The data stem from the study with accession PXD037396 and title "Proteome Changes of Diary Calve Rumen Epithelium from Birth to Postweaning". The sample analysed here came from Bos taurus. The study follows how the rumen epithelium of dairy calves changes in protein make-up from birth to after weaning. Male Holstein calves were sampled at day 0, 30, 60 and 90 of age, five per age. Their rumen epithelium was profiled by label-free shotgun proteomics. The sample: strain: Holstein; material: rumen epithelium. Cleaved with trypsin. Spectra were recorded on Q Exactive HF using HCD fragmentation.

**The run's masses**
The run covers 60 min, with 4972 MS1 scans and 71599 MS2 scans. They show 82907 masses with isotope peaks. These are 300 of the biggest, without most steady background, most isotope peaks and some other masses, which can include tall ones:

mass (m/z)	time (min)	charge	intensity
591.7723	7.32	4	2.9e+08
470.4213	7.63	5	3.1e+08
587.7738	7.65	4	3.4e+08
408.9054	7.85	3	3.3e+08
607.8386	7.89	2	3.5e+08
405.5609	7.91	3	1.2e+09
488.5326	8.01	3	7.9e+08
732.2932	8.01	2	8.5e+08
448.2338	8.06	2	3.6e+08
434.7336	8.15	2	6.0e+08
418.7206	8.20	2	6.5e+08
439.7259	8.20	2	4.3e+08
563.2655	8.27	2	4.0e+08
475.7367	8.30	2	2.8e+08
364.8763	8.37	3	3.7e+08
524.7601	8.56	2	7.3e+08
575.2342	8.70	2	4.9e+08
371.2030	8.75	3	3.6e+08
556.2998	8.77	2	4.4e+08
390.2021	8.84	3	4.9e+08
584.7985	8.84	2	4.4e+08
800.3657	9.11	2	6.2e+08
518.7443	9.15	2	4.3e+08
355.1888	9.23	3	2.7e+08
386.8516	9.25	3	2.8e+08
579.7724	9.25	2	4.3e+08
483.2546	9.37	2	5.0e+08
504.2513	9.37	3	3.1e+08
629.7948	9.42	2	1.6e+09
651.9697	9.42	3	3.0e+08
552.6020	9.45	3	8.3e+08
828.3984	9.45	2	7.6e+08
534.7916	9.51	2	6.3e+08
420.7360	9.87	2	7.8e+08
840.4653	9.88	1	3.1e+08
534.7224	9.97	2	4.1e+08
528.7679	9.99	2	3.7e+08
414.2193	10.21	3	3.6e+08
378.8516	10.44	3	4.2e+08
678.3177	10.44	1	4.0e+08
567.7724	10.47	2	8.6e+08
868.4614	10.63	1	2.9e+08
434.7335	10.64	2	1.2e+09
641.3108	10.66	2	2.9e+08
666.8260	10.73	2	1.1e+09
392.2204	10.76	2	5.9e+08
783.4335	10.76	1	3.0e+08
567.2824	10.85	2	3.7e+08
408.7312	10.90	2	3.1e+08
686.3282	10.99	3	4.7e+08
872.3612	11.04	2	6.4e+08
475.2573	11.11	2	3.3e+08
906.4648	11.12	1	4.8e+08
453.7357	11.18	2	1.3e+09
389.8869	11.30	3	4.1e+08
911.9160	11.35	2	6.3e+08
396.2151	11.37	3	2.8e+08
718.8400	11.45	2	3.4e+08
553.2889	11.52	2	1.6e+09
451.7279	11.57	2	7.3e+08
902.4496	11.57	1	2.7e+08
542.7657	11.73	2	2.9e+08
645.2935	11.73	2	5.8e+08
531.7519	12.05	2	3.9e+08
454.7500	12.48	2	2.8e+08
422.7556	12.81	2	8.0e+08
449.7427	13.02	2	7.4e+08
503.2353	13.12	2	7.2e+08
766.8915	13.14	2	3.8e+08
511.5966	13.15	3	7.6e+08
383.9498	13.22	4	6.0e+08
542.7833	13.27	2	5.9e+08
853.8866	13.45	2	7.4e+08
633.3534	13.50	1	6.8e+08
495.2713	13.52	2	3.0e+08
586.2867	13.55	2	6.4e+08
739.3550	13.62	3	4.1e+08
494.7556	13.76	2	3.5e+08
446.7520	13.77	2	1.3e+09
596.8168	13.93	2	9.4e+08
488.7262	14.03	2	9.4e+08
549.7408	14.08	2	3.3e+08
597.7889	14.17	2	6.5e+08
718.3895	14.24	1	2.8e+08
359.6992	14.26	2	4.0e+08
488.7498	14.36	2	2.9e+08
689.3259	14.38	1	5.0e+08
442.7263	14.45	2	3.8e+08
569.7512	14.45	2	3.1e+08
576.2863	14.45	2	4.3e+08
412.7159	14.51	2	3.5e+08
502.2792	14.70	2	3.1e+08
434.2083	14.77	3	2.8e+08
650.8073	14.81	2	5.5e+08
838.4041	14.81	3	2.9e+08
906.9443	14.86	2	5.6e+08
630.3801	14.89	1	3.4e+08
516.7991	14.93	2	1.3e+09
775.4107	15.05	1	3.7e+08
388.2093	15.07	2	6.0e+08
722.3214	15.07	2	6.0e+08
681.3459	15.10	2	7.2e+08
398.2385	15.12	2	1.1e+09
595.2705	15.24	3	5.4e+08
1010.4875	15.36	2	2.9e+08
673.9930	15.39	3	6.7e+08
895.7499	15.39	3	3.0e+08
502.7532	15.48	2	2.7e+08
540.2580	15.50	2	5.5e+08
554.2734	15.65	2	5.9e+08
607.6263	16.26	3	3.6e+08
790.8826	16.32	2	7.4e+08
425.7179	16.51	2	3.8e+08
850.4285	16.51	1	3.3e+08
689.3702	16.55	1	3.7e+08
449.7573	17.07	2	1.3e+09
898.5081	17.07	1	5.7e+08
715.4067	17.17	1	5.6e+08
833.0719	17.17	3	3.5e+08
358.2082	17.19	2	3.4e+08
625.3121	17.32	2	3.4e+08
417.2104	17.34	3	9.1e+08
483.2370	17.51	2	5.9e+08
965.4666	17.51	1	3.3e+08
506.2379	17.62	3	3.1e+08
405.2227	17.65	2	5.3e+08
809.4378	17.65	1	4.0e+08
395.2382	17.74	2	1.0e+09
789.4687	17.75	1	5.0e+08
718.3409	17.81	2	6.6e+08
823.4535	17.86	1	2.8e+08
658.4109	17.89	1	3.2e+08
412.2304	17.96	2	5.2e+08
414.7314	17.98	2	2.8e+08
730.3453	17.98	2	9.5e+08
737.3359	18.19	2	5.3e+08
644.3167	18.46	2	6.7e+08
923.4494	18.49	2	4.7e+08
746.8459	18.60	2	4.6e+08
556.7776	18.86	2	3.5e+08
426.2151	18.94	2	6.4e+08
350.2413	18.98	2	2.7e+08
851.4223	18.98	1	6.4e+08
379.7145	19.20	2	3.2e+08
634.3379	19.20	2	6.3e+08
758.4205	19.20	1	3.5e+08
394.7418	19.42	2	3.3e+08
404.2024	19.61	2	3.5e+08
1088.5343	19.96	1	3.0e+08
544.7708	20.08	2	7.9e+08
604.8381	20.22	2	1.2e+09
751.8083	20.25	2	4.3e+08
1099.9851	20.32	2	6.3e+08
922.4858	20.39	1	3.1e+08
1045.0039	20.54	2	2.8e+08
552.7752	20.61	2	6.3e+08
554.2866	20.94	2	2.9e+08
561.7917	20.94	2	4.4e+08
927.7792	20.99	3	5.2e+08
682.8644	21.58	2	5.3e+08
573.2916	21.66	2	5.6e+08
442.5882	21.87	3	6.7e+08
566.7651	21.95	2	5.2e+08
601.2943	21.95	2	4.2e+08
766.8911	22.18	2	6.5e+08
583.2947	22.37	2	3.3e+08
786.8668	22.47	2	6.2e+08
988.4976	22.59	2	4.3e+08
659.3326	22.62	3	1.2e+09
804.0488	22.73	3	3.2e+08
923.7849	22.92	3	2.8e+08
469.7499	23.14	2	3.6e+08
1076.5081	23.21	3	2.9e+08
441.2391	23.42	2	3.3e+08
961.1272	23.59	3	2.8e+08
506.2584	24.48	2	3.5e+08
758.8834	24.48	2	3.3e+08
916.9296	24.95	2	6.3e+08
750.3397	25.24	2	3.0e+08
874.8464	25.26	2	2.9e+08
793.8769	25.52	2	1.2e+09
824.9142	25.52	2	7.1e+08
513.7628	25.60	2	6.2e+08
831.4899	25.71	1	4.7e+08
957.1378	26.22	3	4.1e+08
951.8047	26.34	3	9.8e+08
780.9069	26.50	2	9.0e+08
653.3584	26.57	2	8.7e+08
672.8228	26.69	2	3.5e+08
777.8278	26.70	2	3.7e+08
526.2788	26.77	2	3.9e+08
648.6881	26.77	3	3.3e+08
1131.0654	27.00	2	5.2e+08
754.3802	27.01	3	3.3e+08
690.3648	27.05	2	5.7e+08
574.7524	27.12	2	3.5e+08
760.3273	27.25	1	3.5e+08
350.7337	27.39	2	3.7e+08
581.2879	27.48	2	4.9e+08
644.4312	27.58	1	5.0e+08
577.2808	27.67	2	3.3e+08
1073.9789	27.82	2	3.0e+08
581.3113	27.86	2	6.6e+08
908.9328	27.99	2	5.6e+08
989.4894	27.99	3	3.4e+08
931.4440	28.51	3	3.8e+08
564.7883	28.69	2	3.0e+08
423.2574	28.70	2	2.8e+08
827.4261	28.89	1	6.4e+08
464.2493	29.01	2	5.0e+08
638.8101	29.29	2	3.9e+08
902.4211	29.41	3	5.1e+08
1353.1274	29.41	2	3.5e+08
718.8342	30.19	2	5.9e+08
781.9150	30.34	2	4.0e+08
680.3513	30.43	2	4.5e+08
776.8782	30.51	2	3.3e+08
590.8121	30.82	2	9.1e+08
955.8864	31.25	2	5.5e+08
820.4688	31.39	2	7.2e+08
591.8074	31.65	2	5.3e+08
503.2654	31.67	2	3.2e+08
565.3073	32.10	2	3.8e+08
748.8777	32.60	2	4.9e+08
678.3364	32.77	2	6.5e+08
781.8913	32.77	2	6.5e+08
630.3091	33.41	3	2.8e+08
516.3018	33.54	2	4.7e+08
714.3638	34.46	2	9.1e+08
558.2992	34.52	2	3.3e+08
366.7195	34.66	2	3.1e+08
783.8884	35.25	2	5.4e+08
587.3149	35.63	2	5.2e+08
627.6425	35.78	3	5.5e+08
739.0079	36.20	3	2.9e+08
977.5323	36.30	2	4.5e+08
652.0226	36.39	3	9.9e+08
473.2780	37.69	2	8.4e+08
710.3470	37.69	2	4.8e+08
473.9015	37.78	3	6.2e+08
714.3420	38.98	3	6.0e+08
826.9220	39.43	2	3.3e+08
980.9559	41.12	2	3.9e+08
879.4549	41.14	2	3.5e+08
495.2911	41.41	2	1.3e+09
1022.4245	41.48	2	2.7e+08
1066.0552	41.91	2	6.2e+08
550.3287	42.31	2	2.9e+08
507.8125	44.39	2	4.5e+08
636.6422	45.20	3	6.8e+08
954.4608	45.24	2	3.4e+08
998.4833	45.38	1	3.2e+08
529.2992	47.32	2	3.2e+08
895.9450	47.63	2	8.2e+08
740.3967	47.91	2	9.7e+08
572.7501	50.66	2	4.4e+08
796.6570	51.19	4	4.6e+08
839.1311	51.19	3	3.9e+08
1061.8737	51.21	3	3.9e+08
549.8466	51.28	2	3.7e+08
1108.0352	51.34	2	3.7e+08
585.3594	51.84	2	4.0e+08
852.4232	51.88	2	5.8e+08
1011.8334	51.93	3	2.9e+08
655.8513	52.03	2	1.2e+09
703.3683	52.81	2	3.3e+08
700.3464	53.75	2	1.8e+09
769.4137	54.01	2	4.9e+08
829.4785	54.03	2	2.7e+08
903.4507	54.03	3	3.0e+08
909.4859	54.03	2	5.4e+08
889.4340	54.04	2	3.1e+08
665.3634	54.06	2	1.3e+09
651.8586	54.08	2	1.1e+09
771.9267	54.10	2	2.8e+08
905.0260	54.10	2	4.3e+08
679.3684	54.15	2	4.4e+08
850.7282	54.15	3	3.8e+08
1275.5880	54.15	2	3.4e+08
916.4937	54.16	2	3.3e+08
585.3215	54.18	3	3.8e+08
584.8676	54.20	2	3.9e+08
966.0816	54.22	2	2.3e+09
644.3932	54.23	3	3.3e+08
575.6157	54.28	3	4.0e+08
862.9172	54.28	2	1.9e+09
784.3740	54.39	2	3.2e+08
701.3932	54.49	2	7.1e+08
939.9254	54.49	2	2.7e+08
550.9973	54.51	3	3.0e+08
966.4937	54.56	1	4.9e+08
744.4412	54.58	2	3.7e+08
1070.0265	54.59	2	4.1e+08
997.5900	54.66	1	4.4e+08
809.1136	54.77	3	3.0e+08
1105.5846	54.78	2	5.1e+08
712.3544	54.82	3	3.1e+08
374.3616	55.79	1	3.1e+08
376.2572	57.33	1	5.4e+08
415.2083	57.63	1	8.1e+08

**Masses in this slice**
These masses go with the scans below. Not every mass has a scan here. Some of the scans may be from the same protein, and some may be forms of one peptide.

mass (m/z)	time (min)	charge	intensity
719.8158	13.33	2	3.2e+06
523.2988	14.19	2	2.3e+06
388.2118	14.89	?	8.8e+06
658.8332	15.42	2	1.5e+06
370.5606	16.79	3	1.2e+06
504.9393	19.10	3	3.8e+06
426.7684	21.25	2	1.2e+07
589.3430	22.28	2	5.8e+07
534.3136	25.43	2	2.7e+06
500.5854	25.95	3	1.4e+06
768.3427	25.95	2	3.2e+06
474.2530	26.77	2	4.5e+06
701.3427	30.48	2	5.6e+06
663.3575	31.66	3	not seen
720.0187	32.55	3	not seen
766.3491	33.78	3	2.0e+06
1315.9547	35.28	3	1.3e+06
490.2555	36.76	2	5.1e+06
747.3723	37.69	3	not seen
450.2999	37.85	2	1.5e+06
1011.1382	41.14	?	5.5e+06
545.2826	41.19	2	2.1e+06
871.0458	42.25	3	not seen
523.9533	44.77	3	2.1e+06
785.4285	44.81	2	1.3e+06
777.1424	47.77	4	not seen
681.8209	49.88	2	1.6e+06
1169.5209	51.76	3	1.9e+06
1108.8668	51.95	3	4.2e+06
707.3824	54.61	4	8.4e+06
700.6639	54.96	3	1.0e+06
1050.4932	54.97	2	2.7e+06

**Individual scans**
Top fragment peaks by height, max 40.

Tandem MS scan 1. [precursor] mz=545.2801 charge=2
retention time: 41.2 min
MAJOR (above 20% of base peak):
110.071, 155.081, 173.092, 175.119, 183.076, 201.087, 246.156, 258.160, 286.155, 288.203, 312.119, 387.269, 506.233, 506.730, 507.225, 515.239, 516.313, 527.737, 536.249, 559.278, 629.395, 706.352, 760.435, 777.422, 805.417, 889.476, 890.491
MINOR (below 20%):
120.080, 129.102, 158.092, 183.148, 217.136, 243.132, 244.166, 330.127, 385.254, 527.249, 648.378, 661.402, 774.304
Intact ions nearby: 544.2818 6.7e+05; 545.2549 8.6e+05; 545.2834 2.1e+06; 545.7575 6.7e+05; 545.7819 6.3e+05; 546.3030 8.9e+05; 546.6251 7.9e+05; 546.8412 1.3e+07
Fragment annotation: 175.119 y1 +R; 288.203 y2 +L; 387.269 y3 +V; 516.313 y4 +E; 629.395 y5 +L; 760.435 y6 +M; 889.476 y7 +E; 201.087 b2 +EA; 330.127 b3 +E; 158.092 y1-NH3; 183.076 b2-H2O; 312.119 b3-H2O; 173.092 a2; 243.132 int. LE
Top candidate: EAEMLEVLR
Estimated confidence: 99%

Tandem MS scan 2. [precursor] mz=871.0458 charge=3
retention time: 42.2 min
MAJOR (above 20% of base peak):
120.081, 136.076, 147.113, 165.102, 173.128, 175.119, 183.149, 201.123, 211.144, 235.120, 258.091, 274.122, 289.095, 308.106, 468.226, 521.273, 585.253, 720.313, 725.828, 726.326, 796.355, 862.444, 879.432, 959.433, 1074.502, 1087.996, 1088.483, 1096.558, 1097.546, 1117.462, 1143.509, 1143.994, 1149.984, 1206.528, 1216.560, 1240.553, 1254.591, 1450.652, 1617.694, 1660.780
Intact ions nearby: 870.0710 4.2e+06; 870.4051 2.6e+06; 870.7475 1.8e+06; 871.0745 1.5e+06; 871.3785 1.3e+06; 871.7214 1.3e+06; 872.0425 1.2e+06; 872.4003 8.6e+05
Fragment annotation: 175.119 y1 +R; 585.253 y4 +SC[Carbamidomethyl]Y; 1117.462 y9; 1216.560 y10 +V; 1450.652 y12 +PH; 725.828 y12²⁺; 1660.780 y14 +PL; 959.433 y16²⁺ +PC[Carbamidomethyl]; 1087.996 y18²⁺ +PC[Carbamidomethyl]; 308.106 b2 +FC[Carbamidomethyl]; 1143.509 y19-NH3²⁺; 468.226 int. PC[Carbamidomethyl]PL; 120.081 imm. F; 136.076 imm. Y; 726.326 y12²⁺ M+1
Top candidate: FC[Carbamidomethyl]QPC[Carbamidomethyl]PC[Carbamidomethyl]PLPHVANFAESC[Carbamidomethyl]YR picked at isotope +1
Estimated confidence: 90%

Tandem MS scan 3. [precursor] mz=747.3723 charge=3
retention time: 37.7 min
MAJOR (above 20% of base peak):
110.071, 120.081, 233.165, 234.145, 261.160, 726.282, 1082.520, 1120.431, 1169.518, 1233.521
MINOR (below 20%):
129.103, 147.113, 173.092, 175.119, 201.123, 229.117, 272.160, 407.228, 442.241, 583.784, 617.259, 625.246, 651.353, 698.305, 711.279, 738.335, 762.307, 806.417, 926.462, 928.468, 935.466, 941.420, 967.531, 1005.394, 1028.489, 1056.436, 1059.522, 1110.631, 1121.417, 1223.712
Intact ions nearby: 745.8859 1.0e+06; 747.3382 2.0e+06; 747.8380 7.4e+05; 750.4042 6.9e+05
Fragment annotation: 147.113 y1 +K; 407.228 y3 +PY; 806.417 y7; 935.466 y8 +E; 1082.520 y9 +F; 928.468 b10; 1059.522 b11 +M; 129.103 y1-H2O; 120.081 imm. F
Top candidate: KADAVTLDGGMVFEAGRDPYK
Estimated confidence: 90%

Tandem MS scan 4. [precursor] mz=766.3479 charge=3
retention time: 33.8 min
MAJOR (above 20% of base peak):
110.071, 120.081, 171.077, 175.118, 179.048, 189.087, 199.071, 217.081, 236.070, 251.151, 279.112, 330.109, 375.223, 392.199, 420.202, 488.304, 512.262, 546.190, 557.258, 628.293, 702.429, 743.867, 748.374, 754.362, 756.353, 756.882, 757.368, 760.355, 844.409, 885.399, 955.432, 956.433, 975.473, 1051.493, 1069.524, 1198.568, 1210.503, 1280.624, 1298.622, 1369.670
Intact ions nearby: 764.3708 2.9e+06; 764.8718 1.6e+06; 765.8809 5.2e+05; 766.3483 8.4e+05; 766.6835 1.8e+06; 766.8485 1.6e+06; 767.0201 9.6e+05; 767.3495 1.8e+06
Fragment annotation: 175.118 y1 +R; 420.202 y3 +NM; 557.258 y4 +H; 628.293 y5 +A; 756.353 y6 +Q; 885.399 y7 +E; 956.433 y8 +A; 1069.524 y9 +L; 1298.622 y11 +TQ; 1369.670 y12 +A; 975.473 y17²⁺; 217.081 b2 +ES; 1280.624 y11-H2O; 199.071 b2-H2O; 330.109 b3-H2O; 546.190 b5-H2O; 1210.503 b11-H2O; 189.087 a2; 760.355 prec-H2O³⁺; 110.071 imm. H
Top candidate: ESMDTINHATQLAEQAHNMR
Estimated confidence: 99%

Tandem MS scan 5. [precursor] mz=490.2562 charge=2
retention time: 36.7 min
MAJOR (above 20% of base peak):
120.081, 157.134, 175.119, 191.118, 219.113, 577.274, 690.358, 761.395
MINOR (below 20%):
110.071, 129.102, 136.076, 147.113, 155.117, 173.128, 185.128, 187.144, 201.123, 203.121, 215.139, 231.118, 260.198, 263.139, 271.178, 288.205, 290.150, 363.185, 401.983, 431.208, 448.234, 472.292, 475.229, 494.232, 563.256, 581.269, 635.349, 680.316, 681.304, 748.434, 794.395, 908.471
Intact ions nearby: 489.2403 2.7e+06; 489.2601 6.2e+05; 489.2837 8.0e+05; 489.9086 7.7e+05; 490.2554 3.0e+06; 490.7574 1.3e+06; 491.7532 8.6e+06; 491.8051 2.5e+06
Fragment annotation: 175.119 y1 +R; 288.205 y2 +I; 448.234 y3 +C[Carbamidomethyl]; 577.274 y4 +E; 690.358 y5 +L; 761.395 y6 +A; 908.471 y7 +F; 219.113 b2 +AF; 290.150 b3 +A; 271.178 y2-NH3; 431.208 y3-NH3; 191.118 a2; 157.134 int. AL-CO; 185.128 int. AL; 120.081 imm. F
Top candidate: AFALEC[Carbamidomethyl]IR
Estimated confidence: 99%

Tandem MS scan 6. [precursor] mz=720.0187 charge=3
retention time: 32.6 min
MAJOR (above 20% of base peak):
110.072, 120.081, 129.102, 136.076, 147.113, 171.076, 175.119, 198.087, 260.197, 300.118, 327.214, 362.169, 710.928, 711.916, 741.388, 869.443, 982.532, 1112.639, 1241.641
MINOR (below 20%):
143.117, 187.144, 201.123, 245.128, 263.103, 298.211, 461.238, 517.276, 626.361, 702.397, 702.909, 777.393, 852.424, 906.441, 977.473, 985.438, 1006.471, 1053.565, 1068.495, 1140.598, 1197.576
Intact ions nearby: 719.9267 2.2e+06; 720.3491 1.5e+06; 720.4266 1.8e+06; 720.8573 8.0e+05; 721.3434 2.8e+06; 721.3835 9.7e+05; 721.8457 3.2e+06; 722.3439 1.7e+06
Fragment annotation: 147.113 y1 +K; 260.197 y2 +I; 741.388 y6; 869.443 y7 +Q; 982.532 y8 +L; 1053.565 y9 +A; 1140.598 y10 +S; 1241.641 y11 +T; 201.123 b2 +LS; 1006.471 b18²⁺; 129.102 y1-H2O; 852.424 y7-NH3; 110.072 imm. H
Top candidate: LSNENMEVTSALQSEQHIK
Estimated confidence: 99%

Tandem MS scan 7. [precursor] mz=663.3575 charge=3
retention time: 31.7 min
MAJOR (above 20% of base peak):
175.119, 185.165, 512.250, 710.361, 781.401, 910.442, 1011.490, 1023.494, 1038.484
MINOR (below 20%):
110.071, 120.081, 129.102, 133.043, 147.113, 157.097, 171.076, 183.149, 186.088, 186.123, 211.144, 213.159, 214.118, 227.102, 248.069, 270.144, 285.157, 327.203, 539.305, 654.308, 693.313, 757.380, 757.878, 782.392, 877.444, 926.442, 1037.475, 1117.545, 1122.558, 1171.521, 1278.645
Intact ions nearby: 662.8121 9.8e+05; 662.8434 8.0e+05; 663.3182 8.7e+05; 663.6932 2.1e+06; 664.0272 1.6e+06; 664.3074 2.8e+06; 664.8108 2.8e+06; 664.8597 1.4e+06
Fragment annotation: 175.119 y1 +R; 539.305 y4 +NIH; 782.392 y6 +QD; 926.442 y8 +SG; 1023.494 y9 +P; 512.250 y9²⁺; 1122.558 y10 +V; 1278.645 y12 +GV; 213.159 b2 +IV; 327.203 b3 +N; 185.165 a2; 129.102 int. VG-CO; 157.097 int. VG; 186.088 int. AN; 186.123 int. VN-CO; 214.118 int. VN; 285.157 int. NVA; 110.071 imm. H
Top candidate: IVNVANVGVVPSGQDNIHR
Estimated confidence: 99%

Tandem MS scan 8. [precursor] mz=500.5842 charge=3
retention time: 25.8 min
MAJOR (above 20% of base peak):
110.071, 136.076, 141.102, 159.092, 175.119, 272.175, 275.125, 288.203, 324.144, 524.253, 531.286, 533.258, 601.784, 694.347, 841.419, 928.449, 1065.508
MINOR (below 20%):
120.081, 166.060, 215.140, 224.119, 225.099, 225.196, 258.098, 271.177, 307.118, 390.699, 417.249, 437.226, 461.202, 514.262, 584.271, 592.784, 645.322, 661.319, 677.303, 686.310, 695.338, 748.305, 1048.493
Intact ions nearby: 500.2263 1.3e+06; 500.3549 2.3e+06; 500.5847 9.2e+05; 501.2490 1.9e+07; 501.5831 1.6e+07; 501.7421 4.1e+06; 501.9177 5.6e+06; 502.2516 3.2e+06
Fragment annotation: -
Top candidate: none found

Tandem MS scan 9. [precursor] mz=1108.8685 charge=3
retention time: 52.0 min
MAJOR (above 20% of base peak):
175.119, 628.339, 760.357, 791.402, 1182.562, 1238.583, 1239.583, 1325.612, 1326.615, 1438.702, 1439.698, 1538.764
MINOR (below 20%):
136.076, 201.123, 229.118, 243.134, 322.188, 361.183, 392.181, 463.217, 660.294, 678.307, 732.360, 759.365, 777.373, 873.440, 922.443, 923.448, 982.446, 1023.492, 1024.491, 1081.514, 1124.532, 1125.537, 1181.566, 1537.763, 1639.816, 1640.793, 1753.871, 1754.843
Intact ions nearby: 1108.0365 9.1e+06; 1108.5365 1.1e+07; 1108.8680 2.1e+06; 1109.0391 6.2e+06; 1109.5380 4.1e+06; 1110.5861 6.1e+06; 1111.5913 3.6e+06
Fragment annotation: 175.119 y1 +R; 322.188 y2 +F; 982.446 y8; 1081.514 y9 +V; 243.134 b2 +LE; 1538.764 b14; 1754.843 b16-H2O; 136.076 imm. Y
Top candidate: LEVLGC[Carbamidomethyl]PVSPVHSYYAQNEVVTTDDLDFR picked at isotope +1
Estimated confidence: 90%

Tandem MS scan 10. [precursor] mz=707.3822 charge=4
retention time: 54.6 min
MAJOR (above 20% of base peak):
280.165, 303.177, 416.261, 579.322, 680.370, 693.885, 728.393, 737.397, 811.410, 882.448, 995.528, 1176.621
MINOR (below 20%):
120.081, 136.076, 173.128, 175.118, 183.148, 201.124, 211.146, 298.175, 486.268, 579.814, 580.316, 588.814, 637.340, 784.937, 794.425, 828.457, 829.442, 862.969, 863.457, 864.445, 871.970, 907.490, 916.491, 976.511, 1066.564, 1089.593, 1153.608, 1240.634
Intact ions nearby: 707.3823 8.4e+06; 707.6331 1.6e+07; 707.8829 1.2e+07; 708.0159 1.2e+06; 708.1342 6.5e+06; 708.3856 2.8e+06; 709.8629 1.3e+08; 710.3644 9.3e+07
Fragment annotation: 175.118 y1 +R; 303.177 y3 +GA; 416.261 y4 +L; 579.322 y5 +Y; 680.370 y6 +T; 811.410 y7 +M; 882.448 y8 +A; 995.528 y9 +L; 1066.564 y10 +A; 1153.608 y11 +S; 1240.634 y12 +S; 829.442 b7; 976.511 b8 +F; 1089.593 b9 +L; 1176.621 b10 +S; 588.814 b10²⁺; 637.340 b11²⁺ +P; 693.885 b12²⁺ +L; 737.397 b13²⁺ +S; 916.491 b17²⁺; 864.445 y8-H2O; 579.814 b10-H2O²⁺; 728.393 b13-H2O²⁺; 784.937 b14-H2O²⁺; 828.457 b15-H2O²⁺; 871.970 b16-H2O²⁺; 907.490 b17-H2O²⁺; 173.128 int. LS-CO; 201.124 int. LS; 280.165 int. LSP-H2O; 298.175 int. LSP; 120.081 imm. F; 136.076 imm. Y
Top candidate: KSEKENIFLSPLSISSALAMTYLGAR
Estimated confidence: 75%

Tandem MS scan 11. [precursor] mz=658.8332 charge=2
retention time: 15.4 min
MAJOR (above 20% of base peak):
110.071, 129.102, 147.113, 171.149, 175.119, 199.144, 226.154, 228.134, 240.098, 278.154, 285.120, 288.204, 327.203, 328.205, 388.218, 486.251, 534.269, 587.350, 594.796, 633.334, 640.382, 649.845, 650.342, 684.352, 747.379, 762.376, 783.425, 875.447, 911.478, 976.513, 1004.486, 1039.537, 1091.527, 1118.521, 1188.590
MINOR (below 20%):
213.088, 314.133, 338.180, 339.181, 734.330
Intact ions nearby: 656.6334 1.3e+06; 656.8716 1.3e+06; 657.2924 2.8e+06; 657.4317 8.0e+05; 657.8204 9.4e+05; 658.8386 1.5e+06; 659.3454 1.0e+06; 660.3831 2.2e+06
Fragment annotation: 175.119 y1 +R; 587.350 y5; 747.379 y6 +C[Carbamidomethyl]; 875.447 y7 +Q; 1004.486 y8 +E; 1118.521 y9 +N; 199.144 b2 +VV; 171.149 a2
Top candidate: VVNEQC[Carbamidomethyl]PTITR
Estimated confidence: 99%

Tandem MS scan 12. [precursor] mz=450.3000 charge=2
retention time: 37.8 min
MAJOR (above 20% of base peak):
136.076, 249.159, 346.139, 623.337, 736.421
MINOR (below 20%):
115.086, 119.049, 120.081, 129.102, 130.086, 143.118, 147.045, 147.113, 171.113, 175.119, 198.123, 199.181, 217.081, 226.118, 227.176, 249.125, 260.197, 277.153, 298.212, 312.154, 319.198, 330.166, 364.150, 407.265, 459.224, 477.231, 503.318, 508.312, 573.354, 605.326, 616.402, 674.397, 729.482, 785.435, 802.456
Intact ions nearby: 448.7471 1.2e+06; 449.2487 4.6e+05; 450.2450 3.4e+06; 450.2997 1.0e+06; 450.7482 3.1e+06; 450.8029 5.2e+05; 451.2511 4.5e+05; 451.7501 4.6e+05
Fragment annotation: 147.113 y1 +K; 319.198 y3 +AT; 503.318 y5 +AL; 616.402 y6 +L; 729.482 y7 +L; 171.113 b2 +AV; 129.102 y1-H2O; 130.086 y1-NH3; 143.118 a2
Top candidate: AVLLALATK
Estimated confidence: 90%

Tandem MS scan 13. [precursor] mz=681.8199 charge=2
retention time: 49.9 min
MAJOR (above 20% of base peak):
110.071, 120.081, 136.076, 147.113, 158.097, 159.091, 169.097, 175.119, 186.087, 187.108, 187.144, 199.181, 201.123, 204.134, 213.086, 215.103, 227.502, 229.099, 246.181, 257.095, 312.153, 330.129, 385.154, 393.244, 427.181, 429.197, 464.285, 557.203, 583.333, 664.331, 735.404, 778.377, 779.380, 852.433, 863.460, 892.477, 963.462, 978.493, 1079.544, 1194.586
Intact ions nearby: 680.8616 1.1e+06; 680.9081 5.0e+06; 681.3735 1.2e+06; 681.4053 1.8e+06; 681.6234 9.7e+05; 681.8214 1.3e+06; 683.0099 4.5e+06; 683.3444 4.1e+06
Fragment annotation: 147.113 y1 +K; 246.181 y2 +V; 464.285 y4 +AF; 735.404 y7 +GDV; 863.460 y9 +GA; 978.493 y10 +D; 257.095 b2 +C[Pyro-carbamidomethyl]L; 385.154 b3 +Q; 557.203 b5 +DG; 229.099 a2; 186.087 int. GAG; 120.081 imm. F
Top candidate: C[Pyro-carbamidomethyl]LQDGAGDVAFVK
Estimated confidence: 75%

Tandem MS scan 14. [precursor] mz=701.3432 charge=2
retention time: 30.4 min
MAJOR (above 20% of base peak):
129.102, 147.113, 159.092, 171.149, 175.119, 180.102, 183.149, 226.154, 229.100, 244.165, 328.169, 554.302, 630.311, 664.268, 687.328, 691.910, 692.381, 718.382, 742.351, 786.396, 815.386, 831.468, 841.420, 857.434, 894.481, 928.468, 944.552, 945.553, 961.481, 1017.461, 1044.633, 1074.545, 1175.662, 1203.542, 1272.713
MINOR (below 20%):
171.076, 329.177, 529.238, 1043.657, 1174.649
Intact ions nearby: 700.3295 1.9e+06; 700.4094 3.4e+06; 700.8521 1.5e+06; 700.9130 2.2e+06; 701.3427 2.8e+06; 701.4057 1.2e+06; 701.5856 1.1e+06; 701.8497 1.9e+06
Fragment annotation: 147.113 y1 +K; 630.311 y5; 687.328 y6 +G; 786.396 y7 +V; 857.434 y8 +A; 1017.461 y9 +C[Carbamidomethyl]; 1203.542 y10 +W; 129.102 y1-H2O; 171.149 a2; 159.092 imm. W
Top candidate: VVWC[Carbamidomethyl]AVGPEEQK
Estimated confidence: 99%

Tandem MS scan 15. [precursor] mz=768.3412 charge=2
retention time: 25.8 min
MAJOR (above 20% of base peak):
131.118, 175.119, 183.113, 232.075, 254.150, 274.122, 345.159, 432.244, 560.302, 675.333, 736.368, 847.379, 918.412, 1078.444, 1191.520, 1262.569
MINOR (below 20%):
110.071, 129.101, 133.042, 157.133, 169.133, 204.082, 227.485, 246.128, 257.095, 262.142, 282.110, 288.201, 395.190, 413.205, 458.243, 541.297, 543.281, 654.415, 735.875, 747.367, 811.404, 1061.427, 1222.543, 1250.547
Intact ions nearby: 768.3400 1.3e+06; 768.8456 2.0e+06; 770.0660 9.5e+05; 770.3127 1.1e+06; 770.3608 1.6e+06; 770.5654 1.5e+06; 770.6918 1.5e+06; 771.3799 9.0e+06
Fragment annotation: 262.142 y2 +DK; 432.244 y4 +GL; 560.302 y5 +Q; 675.333 y6 +D; 847.379 y8 +GD; 918.412 y9 +A; 1078.444 y10 +C[Carbamidomethyl]; 1191.520 y11 +L; 1262.569 y12 +A; 274.122 b2 +LC[Carbamidomethyl]; 345.159 b3 +A; 458.243 b4 +L; 129.101 y1-H2O; 543.281 y5-NH3; 1061.427 y10-NH3; 246.128 a2; 204.082 int. C[Carbamidomethyl]A-CO; 232.075 int. C[Carbamidomethyl]A; 133.042 imm. C(cam)
Top candidate: LC[Carbamidomethyl]ALC[Carbamidomethyl]AGDDQGLDK
Estimated confidence: 99%

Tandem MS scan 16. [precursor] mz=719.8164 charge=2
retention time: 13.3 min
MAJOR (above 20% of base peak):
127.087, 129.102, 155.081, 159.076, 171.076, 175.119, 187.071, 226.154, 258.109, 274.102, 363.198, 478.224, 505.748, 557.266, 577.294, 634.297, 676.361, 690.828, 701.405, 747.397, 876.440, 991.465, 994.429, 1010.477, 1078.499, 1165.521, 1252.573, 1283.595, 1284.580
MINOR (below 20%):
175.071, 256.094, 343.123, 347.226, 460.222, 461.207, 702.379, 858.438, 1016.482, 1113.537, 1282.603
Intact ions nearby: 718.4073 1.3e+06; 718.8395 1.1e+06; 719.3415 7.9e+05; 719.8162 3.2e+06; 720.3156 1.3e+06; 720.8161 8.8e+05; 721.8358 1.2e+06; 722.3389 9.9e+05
Fragment annotation: 175.119 y1 +R; 363.198 y3 +TS; 478.224 y4 +D; 577.294 y5 +V; 676.361 y6 +V; 747.397 y7 +A; 876.440 y8 +E; 991.465 y9 +D; 1078.499 y10 +S; 1165.521 y11 +S; 1252.573 y12 +S; 187.071 b2 +AD; 274.102 b3 +S; 858.438 y8-H2O; 256.094 b3-H2O; 343.123 b4-H2O; 159.076 a2; 175.071 int. SS
Top candidate: ADSSSDEAVVDTSR
Estimated confidence: 99%

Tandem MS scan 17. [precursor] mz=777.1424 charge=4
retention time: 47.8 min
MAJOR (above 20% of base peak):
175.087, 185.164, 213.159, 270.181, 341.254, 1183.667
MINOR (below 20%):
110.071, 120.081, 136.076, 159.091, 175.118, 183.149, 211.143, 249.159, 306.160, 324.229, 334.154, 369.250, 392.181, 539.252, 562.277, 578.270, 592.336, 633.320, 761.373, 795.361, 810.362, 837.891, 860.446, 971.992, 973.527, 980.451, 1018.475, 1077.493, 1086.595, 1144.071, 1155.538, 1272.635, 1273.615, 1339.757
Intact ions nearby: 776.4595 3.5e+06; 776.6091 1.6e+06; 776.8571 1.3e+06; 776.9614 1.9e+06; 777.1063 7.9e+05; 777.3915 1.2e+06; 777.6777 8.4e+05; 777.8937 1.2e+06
Fragment annotation: 175.118 y1 +R; 971.992 y16²⁺; 1144.071 y19²⁺ +DTQ; 1272.635 y22²⁺ +SGI; 392.181 b3 +IYD; 562.277 b5 +AV; 249.159 a2; 110.071 imm. H; 136.076 imm. Y
Top candidate: IYDAVSGIDTQIIYHKDESENLLNQAR
Estimated confidence: 60%
Another precursor seems to contribute: VLGVPIIVQASQAEK (2+, m/z 776.46): 213.159 b2; 270.181 b3; 369.250 b4; 633.320 y6; 761.373 y7; 860.446 y8; 973.527 y9; 1183.667 y11; 1339.757 y13

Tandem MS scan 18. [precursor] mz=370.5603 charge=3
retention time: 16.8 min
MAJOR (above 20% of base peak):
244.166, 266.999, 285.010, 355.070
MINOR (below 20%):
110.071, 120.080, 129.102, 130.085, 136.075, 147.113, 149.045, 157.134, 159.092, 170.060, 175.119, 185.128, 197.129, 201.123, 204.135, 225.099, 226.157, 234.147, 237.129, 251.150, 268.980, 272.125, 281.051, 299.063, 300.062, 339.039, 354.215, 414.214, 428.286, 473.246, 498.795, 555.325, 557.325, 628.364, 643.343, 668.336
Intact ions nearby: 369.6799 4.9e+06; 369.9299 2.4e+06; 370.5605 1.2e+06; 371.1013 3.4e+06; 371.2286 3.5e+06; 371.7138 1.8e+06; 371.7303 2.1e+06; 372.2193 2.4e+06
Fragment annotation: 147.113 y1 +K; 204.135 y2 +G; 498.795 y9²⁺; 129.102 y1-H2O; 130.085 y1-NH3; 197.129 b2-H2O; 354.215 b3-NH3
Top candidate: ITRPLPEVGK
Estimated confidence: 90%

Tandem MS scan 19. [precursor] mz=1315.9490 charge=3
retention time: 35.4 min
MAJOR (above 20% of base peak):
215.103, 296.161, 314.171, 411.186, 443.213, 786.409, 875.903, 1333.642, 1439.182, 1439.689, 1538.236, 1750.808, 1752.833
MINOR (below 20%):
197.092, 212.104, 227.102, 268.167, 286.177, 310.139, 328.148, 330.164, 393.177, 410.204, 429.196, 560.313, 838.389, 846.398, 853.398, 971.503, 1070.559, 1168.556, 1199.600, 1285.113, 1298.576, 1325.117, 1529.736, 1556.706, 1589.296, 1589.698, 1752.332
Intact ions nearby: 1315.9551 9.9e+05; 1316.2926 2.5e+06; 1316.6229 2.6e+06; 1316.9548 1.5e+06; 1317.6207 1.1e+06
Fragment annotation: 560.313 y4; 786.409 y6 +PE; 971.503 y8 +AN; 1070.559 y9 +V; 1199.600 y10 +E; 1285.113 y22²⁺; 1333.642 y23²⁺ +P; 1439.182 y25²⁺ +PN; 1538.236 y27²⁺ +PT; 1752.332 y31²⁺; 215.103 b2 +[Acetyl]-AT; 314.171 b3 +V; 443.213 b4 +E; 1325.117 y23-NH3²⁺; 1529.736 y27-NH3²⁺; 197.092 b2-H2O; 296.161 b3-H2O; 853.398 b8-H2O; 286.177 a3; 212.104 int. PN; 227.102 int. EP; 310.139 int. PET-H2O; 328.148 int. PET; 330.164 int. TVE; 410.204 int. PTPN; 429.196 int. PETT; 1439.689 y25²⁺ M+1; 1752.833 y31²⁺ M+1
Top candidate: [Acetyl]-ATVEPETTPTPNPPPTEEEKTESNQEVANPEHYIK
Estimated confidence: 90%

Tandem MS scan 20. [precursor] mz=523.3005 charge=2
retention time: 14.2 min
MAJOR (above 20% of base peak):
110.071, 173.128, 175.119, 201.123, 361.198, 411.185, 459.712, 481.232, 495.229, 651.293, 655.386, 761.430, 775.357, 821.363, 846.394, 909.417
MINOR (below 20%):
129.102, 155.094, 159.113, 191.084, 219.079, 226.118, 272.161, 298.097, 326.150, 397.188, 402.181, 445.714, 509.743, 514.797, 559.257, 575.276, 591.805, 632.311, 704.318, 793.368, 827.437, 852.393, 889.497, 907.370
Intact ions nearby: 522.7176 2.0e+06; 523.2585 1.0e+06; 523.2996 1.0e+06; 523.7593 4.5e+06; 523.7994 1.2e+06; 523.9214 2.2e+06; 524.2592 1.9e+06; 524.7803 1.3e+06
Fragment annotation: 175.119 y1 +R; 761.430 y6; 889.497 y7 +Q
Top candidate: RQPFLTQR
Estimated confidence: 90%

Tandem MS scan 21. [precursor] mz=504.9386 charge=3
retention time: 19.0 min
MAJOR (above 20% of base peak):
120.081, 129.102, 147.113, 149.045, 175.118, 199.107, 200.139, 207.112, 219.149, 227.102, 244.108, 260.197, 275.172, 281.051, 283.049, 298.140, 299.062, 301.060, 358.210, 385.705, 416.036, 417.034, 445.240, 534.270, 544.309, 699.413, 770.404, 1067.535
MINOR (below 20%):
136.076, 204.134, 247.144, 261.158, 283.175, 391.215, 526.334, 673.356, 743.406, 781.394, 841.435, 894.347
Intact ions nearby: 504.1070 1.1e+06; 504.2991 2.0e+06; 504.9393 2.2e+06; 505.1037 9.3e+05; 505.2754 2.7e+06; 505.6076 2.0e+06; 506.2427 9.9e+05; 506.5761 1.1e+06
Fragment annotation: 147.113 y1 +K; 261.158 y2 +N; 358.210 y3 +P; 445.240 y4 +S; 544.309 y5 +V; 673.356 y6 +E; 770.404 y7 +P; 385.705 y7²⁺; 841.435 y8 +A; 1067.535 y10 +PE; 534.270 y10²⁺; 247.144 b2 +VF; 743.406 b7; 129.102 y1-H2O; 219.149 a2; 298.140 int. PEA; 120.081 imm. F
Top candidate: VFAKPEAPEVSPNK
Estimated confidence: 99%

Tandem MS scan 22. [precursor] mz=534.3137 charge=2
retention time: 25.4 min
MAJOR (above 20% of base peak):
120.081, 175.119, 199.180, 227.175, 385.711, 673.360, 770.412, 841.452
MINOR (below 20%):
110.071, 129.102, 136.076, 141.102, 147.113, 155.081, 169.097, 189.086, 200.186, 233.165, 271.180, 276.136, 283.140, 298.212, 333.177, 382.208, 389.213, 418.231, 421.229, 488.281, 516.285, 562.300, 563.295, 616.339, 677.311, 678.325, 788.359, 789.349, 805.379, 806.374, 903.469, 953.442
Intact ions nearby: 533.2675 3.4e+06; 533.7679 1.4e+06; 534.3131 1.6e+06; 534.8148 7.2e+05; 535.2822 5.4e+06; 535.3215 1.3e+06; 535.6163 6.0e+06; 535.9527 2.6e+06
Fragment annotation: 175.119 y1 +R; 389.213 y3 +VD; 488.281 y4 +V; 616.339 y5 +Q; 673.360 y6 +G; 770.412 y7 +P; 385.711 y7²⁺; 841.452 y8 +A; 421.229 y8²⁺; 227.175 b2 +LI; 298.212 b3 +A; 199.180 a2; 141.102 int. AP-CO; 155.081 int. PG; 169.097 int. AP; 283.140 int. PGQ; 382.208 int. PGQV
Top candidate: LIAPGQVVDR
Estimated confidence: 99%

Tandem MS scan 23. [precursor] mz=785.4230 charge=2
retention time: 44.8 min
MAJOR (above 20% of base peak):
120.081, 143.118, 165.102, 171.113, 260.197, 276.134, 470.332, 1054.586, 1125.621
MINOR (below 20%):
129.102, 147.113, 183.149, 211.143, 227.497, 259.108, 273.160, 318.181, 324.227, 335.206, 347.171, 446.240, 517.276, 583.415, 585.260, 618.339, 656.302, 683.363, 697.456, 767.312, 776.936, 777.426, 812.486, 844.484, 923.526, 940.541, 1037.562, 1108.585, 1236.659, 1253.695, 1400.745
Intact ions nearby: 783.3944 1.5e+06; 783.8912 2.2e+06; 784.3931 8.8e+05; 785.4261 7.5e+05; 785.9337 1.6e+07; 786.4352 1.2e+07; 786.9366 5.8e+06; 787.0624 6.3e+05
Fragment annotation: 147.113 y1 +K; 923.526 y9; 1054.586 y10 +M; 1125.621 y11 +A; 211.143 b2 +LP; 129.102 y1-H2O; 1037.562 y10-NH3; 1108.585 y11-NH3; 183.149 a2; 120.081 imm. F
Top candidate: LPFSAMGVSSVIHPK
Estimated confidence: 90%

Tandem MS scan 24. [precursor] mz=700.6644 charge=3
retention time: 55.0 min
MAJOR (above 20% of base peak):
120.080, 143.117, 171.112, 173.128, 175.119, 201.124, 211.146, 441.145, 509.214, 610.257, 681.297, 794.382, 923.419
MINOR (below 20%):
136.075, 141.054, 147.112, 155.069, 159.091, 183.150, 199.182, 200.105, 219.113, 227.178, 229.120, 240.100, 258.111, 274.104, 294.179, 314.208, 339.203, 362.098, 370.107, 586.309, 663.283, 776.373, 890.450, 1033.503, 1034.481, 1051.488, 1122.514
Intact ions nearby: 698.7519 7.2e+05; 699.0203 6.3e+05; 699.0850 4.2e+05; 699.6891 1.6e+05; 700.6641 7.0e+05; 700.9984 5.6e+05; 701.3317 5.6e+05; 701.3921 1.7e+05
Fragment annotation: 175.119 y1 +R; 509.214 y4 +C[Carbamidomethyl]SS; 610.257 y5 +T; 681.297 y6 +A; 794.382 y7 +I; 923.419 y8 +E; 1051.488 y9 +Q; 1122.514 y10 +A; 171.112 b2 +GI; 663.283 y6-H2O; 776.373 y7-H2O; 143.117 a2; 173.128 int. LS-CO; 201.124 int. LS; 219.113 int. FA; 314.208 int. ILS; 362.098 int. MDD; 120.080 imm. F
Top candidate: GILSVMDDFAQEIATC[Carbamidomethyl]SSR
Estimated confidence: 99%

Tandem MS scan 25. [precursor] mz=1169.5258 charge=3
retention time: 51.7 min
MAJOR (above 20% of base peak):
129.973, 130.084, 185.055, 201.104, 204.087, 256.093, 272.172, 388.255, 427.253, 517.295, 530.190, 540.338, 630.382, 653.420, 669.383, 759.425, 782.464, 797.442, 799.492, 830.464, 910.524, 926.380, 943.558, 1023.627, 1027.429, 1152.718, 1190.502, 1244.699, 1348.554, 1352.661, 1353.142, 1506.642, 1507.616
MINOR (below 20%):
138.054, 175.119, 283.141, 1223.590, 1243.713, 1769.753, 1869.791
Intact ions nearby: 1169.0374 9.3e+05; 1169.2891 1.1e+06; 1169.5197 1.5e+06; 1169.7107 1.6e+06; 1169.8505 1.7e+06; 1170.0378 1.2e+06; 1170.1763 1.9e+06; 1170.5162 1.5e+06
Fragment annotation: 175.119 y1 +R; 272.172 y2 +P; 926.380 y7; 1027.429 y8 +T; 1190.502 y9 +Y; 1348.554 y11 +GT; 1506.642 y13 +SA; 1869.791 y16 +TFD; 185.055 b2-H2O; 256.093 b3-H2O; 530.190 int. PMGED
Top candidate: DSAPMGEDPTLSLHSVTFDSAGTYTC[Carbamidomethyl]EAYMPR
Estimated confidence: 90%

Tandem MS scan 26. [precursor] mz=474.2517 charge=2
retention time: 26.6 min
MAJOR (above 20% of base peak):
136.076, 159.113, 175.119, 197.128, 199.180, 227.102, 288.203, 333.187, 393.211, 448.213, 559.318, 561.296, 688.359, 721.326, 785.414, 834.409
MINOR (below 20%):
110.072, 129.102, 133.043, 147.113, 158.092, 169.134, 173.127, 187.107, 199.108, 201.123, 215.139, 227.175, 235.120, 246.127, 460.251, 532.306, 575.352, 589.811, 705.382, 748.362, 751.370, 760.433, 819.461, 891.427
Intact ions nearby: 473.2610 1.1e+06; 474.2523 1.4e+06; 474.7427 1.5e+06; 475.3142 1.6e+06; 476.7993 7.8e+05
Fragment annotation: 175.119 y1 +R; 333.187 y3 +GT; 448.213 y4 +D; 561.296 y5 +L; 721.326 y6 +C[Carbamidomethyl]; 834.409 y7 +L; 227.175 b2 +LL; 158.092 y1-NH3; 199.180 a2; 133.043 imm. C(cam)
Top candidate: LLC[Carbamidomethyl]LDGTR
Estimated confidence: 99%
Another precursor seems to contribute: YPEVGDLR (2+, m/z 474.74): 288.203 y2; 460.251 y4; 559.318 y5; 688.359 y6; 785.414 y7

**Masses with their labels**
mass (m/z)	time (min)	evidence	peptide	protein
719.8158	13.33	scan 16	ADSSSDEAVVDTSR	LAMA4
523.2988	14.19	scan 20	RQPFLTQR	LAMA4
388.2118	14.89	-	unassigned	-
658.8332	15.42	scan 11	VVNEQC[Carbamidomethyl]PTITR	AEBP1
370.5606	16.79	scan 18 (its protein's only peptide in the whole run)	ITRPLPEVGK	B4GALT4 (rests on one peptide)
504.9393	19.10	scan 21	VFAKPEAPEVSPNK	BCAM
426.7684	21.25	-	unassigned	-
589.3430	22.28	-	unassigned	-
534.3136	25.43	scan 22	LIAPGQVVDR	ALOX15B
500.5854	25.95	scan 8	unassigned	-
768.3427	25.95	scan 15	LC[Carbamidomethyl]ALC[Carbamidomethyl]AGDDQGLDK	LTF
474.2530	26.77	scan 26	LLC[Carbamidomethyl]LDGTR	LTF
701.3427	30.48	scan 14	VVWC[Carbamidomethyl]AVGPEEQK	LTF
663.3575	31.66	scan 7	IVNVANVGVVPSGQDNIHR	AP3B1
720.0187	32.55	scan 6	LSNENMEVTSALQSEQHIK	GOLGA2
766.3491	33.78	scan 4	ESMDTINHATQLAEQAHNMR	LAMA4
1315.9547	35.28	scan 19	[Acetyl]-ATVEPETTPTPNPPPTEEEKTESNQEVANPEHYIK	EIF4E
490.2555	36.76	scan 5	AFALEC[Carbamidomethyl]IR	LTF
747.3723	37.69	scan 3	KADAVTLDGGMVFEAGRDPYK	LTF
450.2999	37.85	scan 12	AVLLALATK	PSMG3
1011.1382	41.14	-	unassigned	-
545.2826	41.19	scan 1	EAEMLEVLR	CPOX
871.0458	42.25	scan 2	FC[Carbamidomethyl]QPC[Carbamidomethyl]PC[Carbamidomethyl]PLPHVANFAESC[Carbamidomethyl]YR picked at isotope +1	LAMA4
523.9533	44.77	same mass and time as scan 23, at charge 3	LPFSAMGVSSVIHPK	CPOX
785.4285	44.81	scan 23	LPFSAMGVSSVIHPK	CPOX
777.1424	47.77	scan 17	IYDAVSGIDTQIIYHKDESENLLNQAR (uncertain)	LAMA4, if the peptide is right
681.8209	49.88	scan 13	C[Pyro-carbamidomethyl]LQDGAGDVAFVK (uncertain)	LTF, if the peptide is right
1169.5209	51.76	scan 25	DSAPMGEDPTLSLHSVTFDSAGTYTC[Carbamidomethyl]EAYMPR	BCAM
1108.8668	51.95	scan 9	LEVLGC[Carbamidomethyl]PVSPVHSYYAQNEVVTTDDLDFR picked at isotope +1	AEBP1
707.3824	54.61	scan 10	KSEKENIFLSPLSISSALAMTYLGAR (uncertain)	-
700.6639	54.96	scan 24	GILSVMDDFAQEIATC[Carbamidomethyl]SSR	BCAM
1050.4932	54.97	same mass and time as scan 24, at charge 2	GILSVMDDFAQEIATC[Carbamidomethyl]SSR	BCAM

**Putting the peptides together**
- Scans 1 and 23: 2 peptides of Oxygen-dependent coproporphyrinogen-III oxidase, mitochondrial (CPOX, E1BKY9). These scans cover residues 231-245 and 434-442 of its 449 residues.
- Scans 2, 4, 16 and 20: 4 peptides of Laminin subunit alpha-4 (LAMA4, A0A3Q1N9E9). These scans cover residues 128-148, 373-392, 433-440 and 683-696 of its 1824 residues. Scan 17 may belong here too.
- Scans 3, 5, 14, 15 and 26: 5 peptides of Lactotransferrin (LTF, P24627). These scans cover residues 59-66, 72-92, 364-375, 520-533 and 590-597 of its 708 residues. Scan 13 may belong here too.
- Scans 9 and 11: 2 peptides of Adipocyte enhancer-binding protein 1 (AEBP1, F1N1C7). These scans cover residues 559-587 and 600-610 of its 1170 residues.
- Scans 21, 24 and 25: 3 peptides of Basal cell adhesion molecule (BCAM, Q9MZ08). These scans cover residues 143-175 and 399-430 of its 628 residues.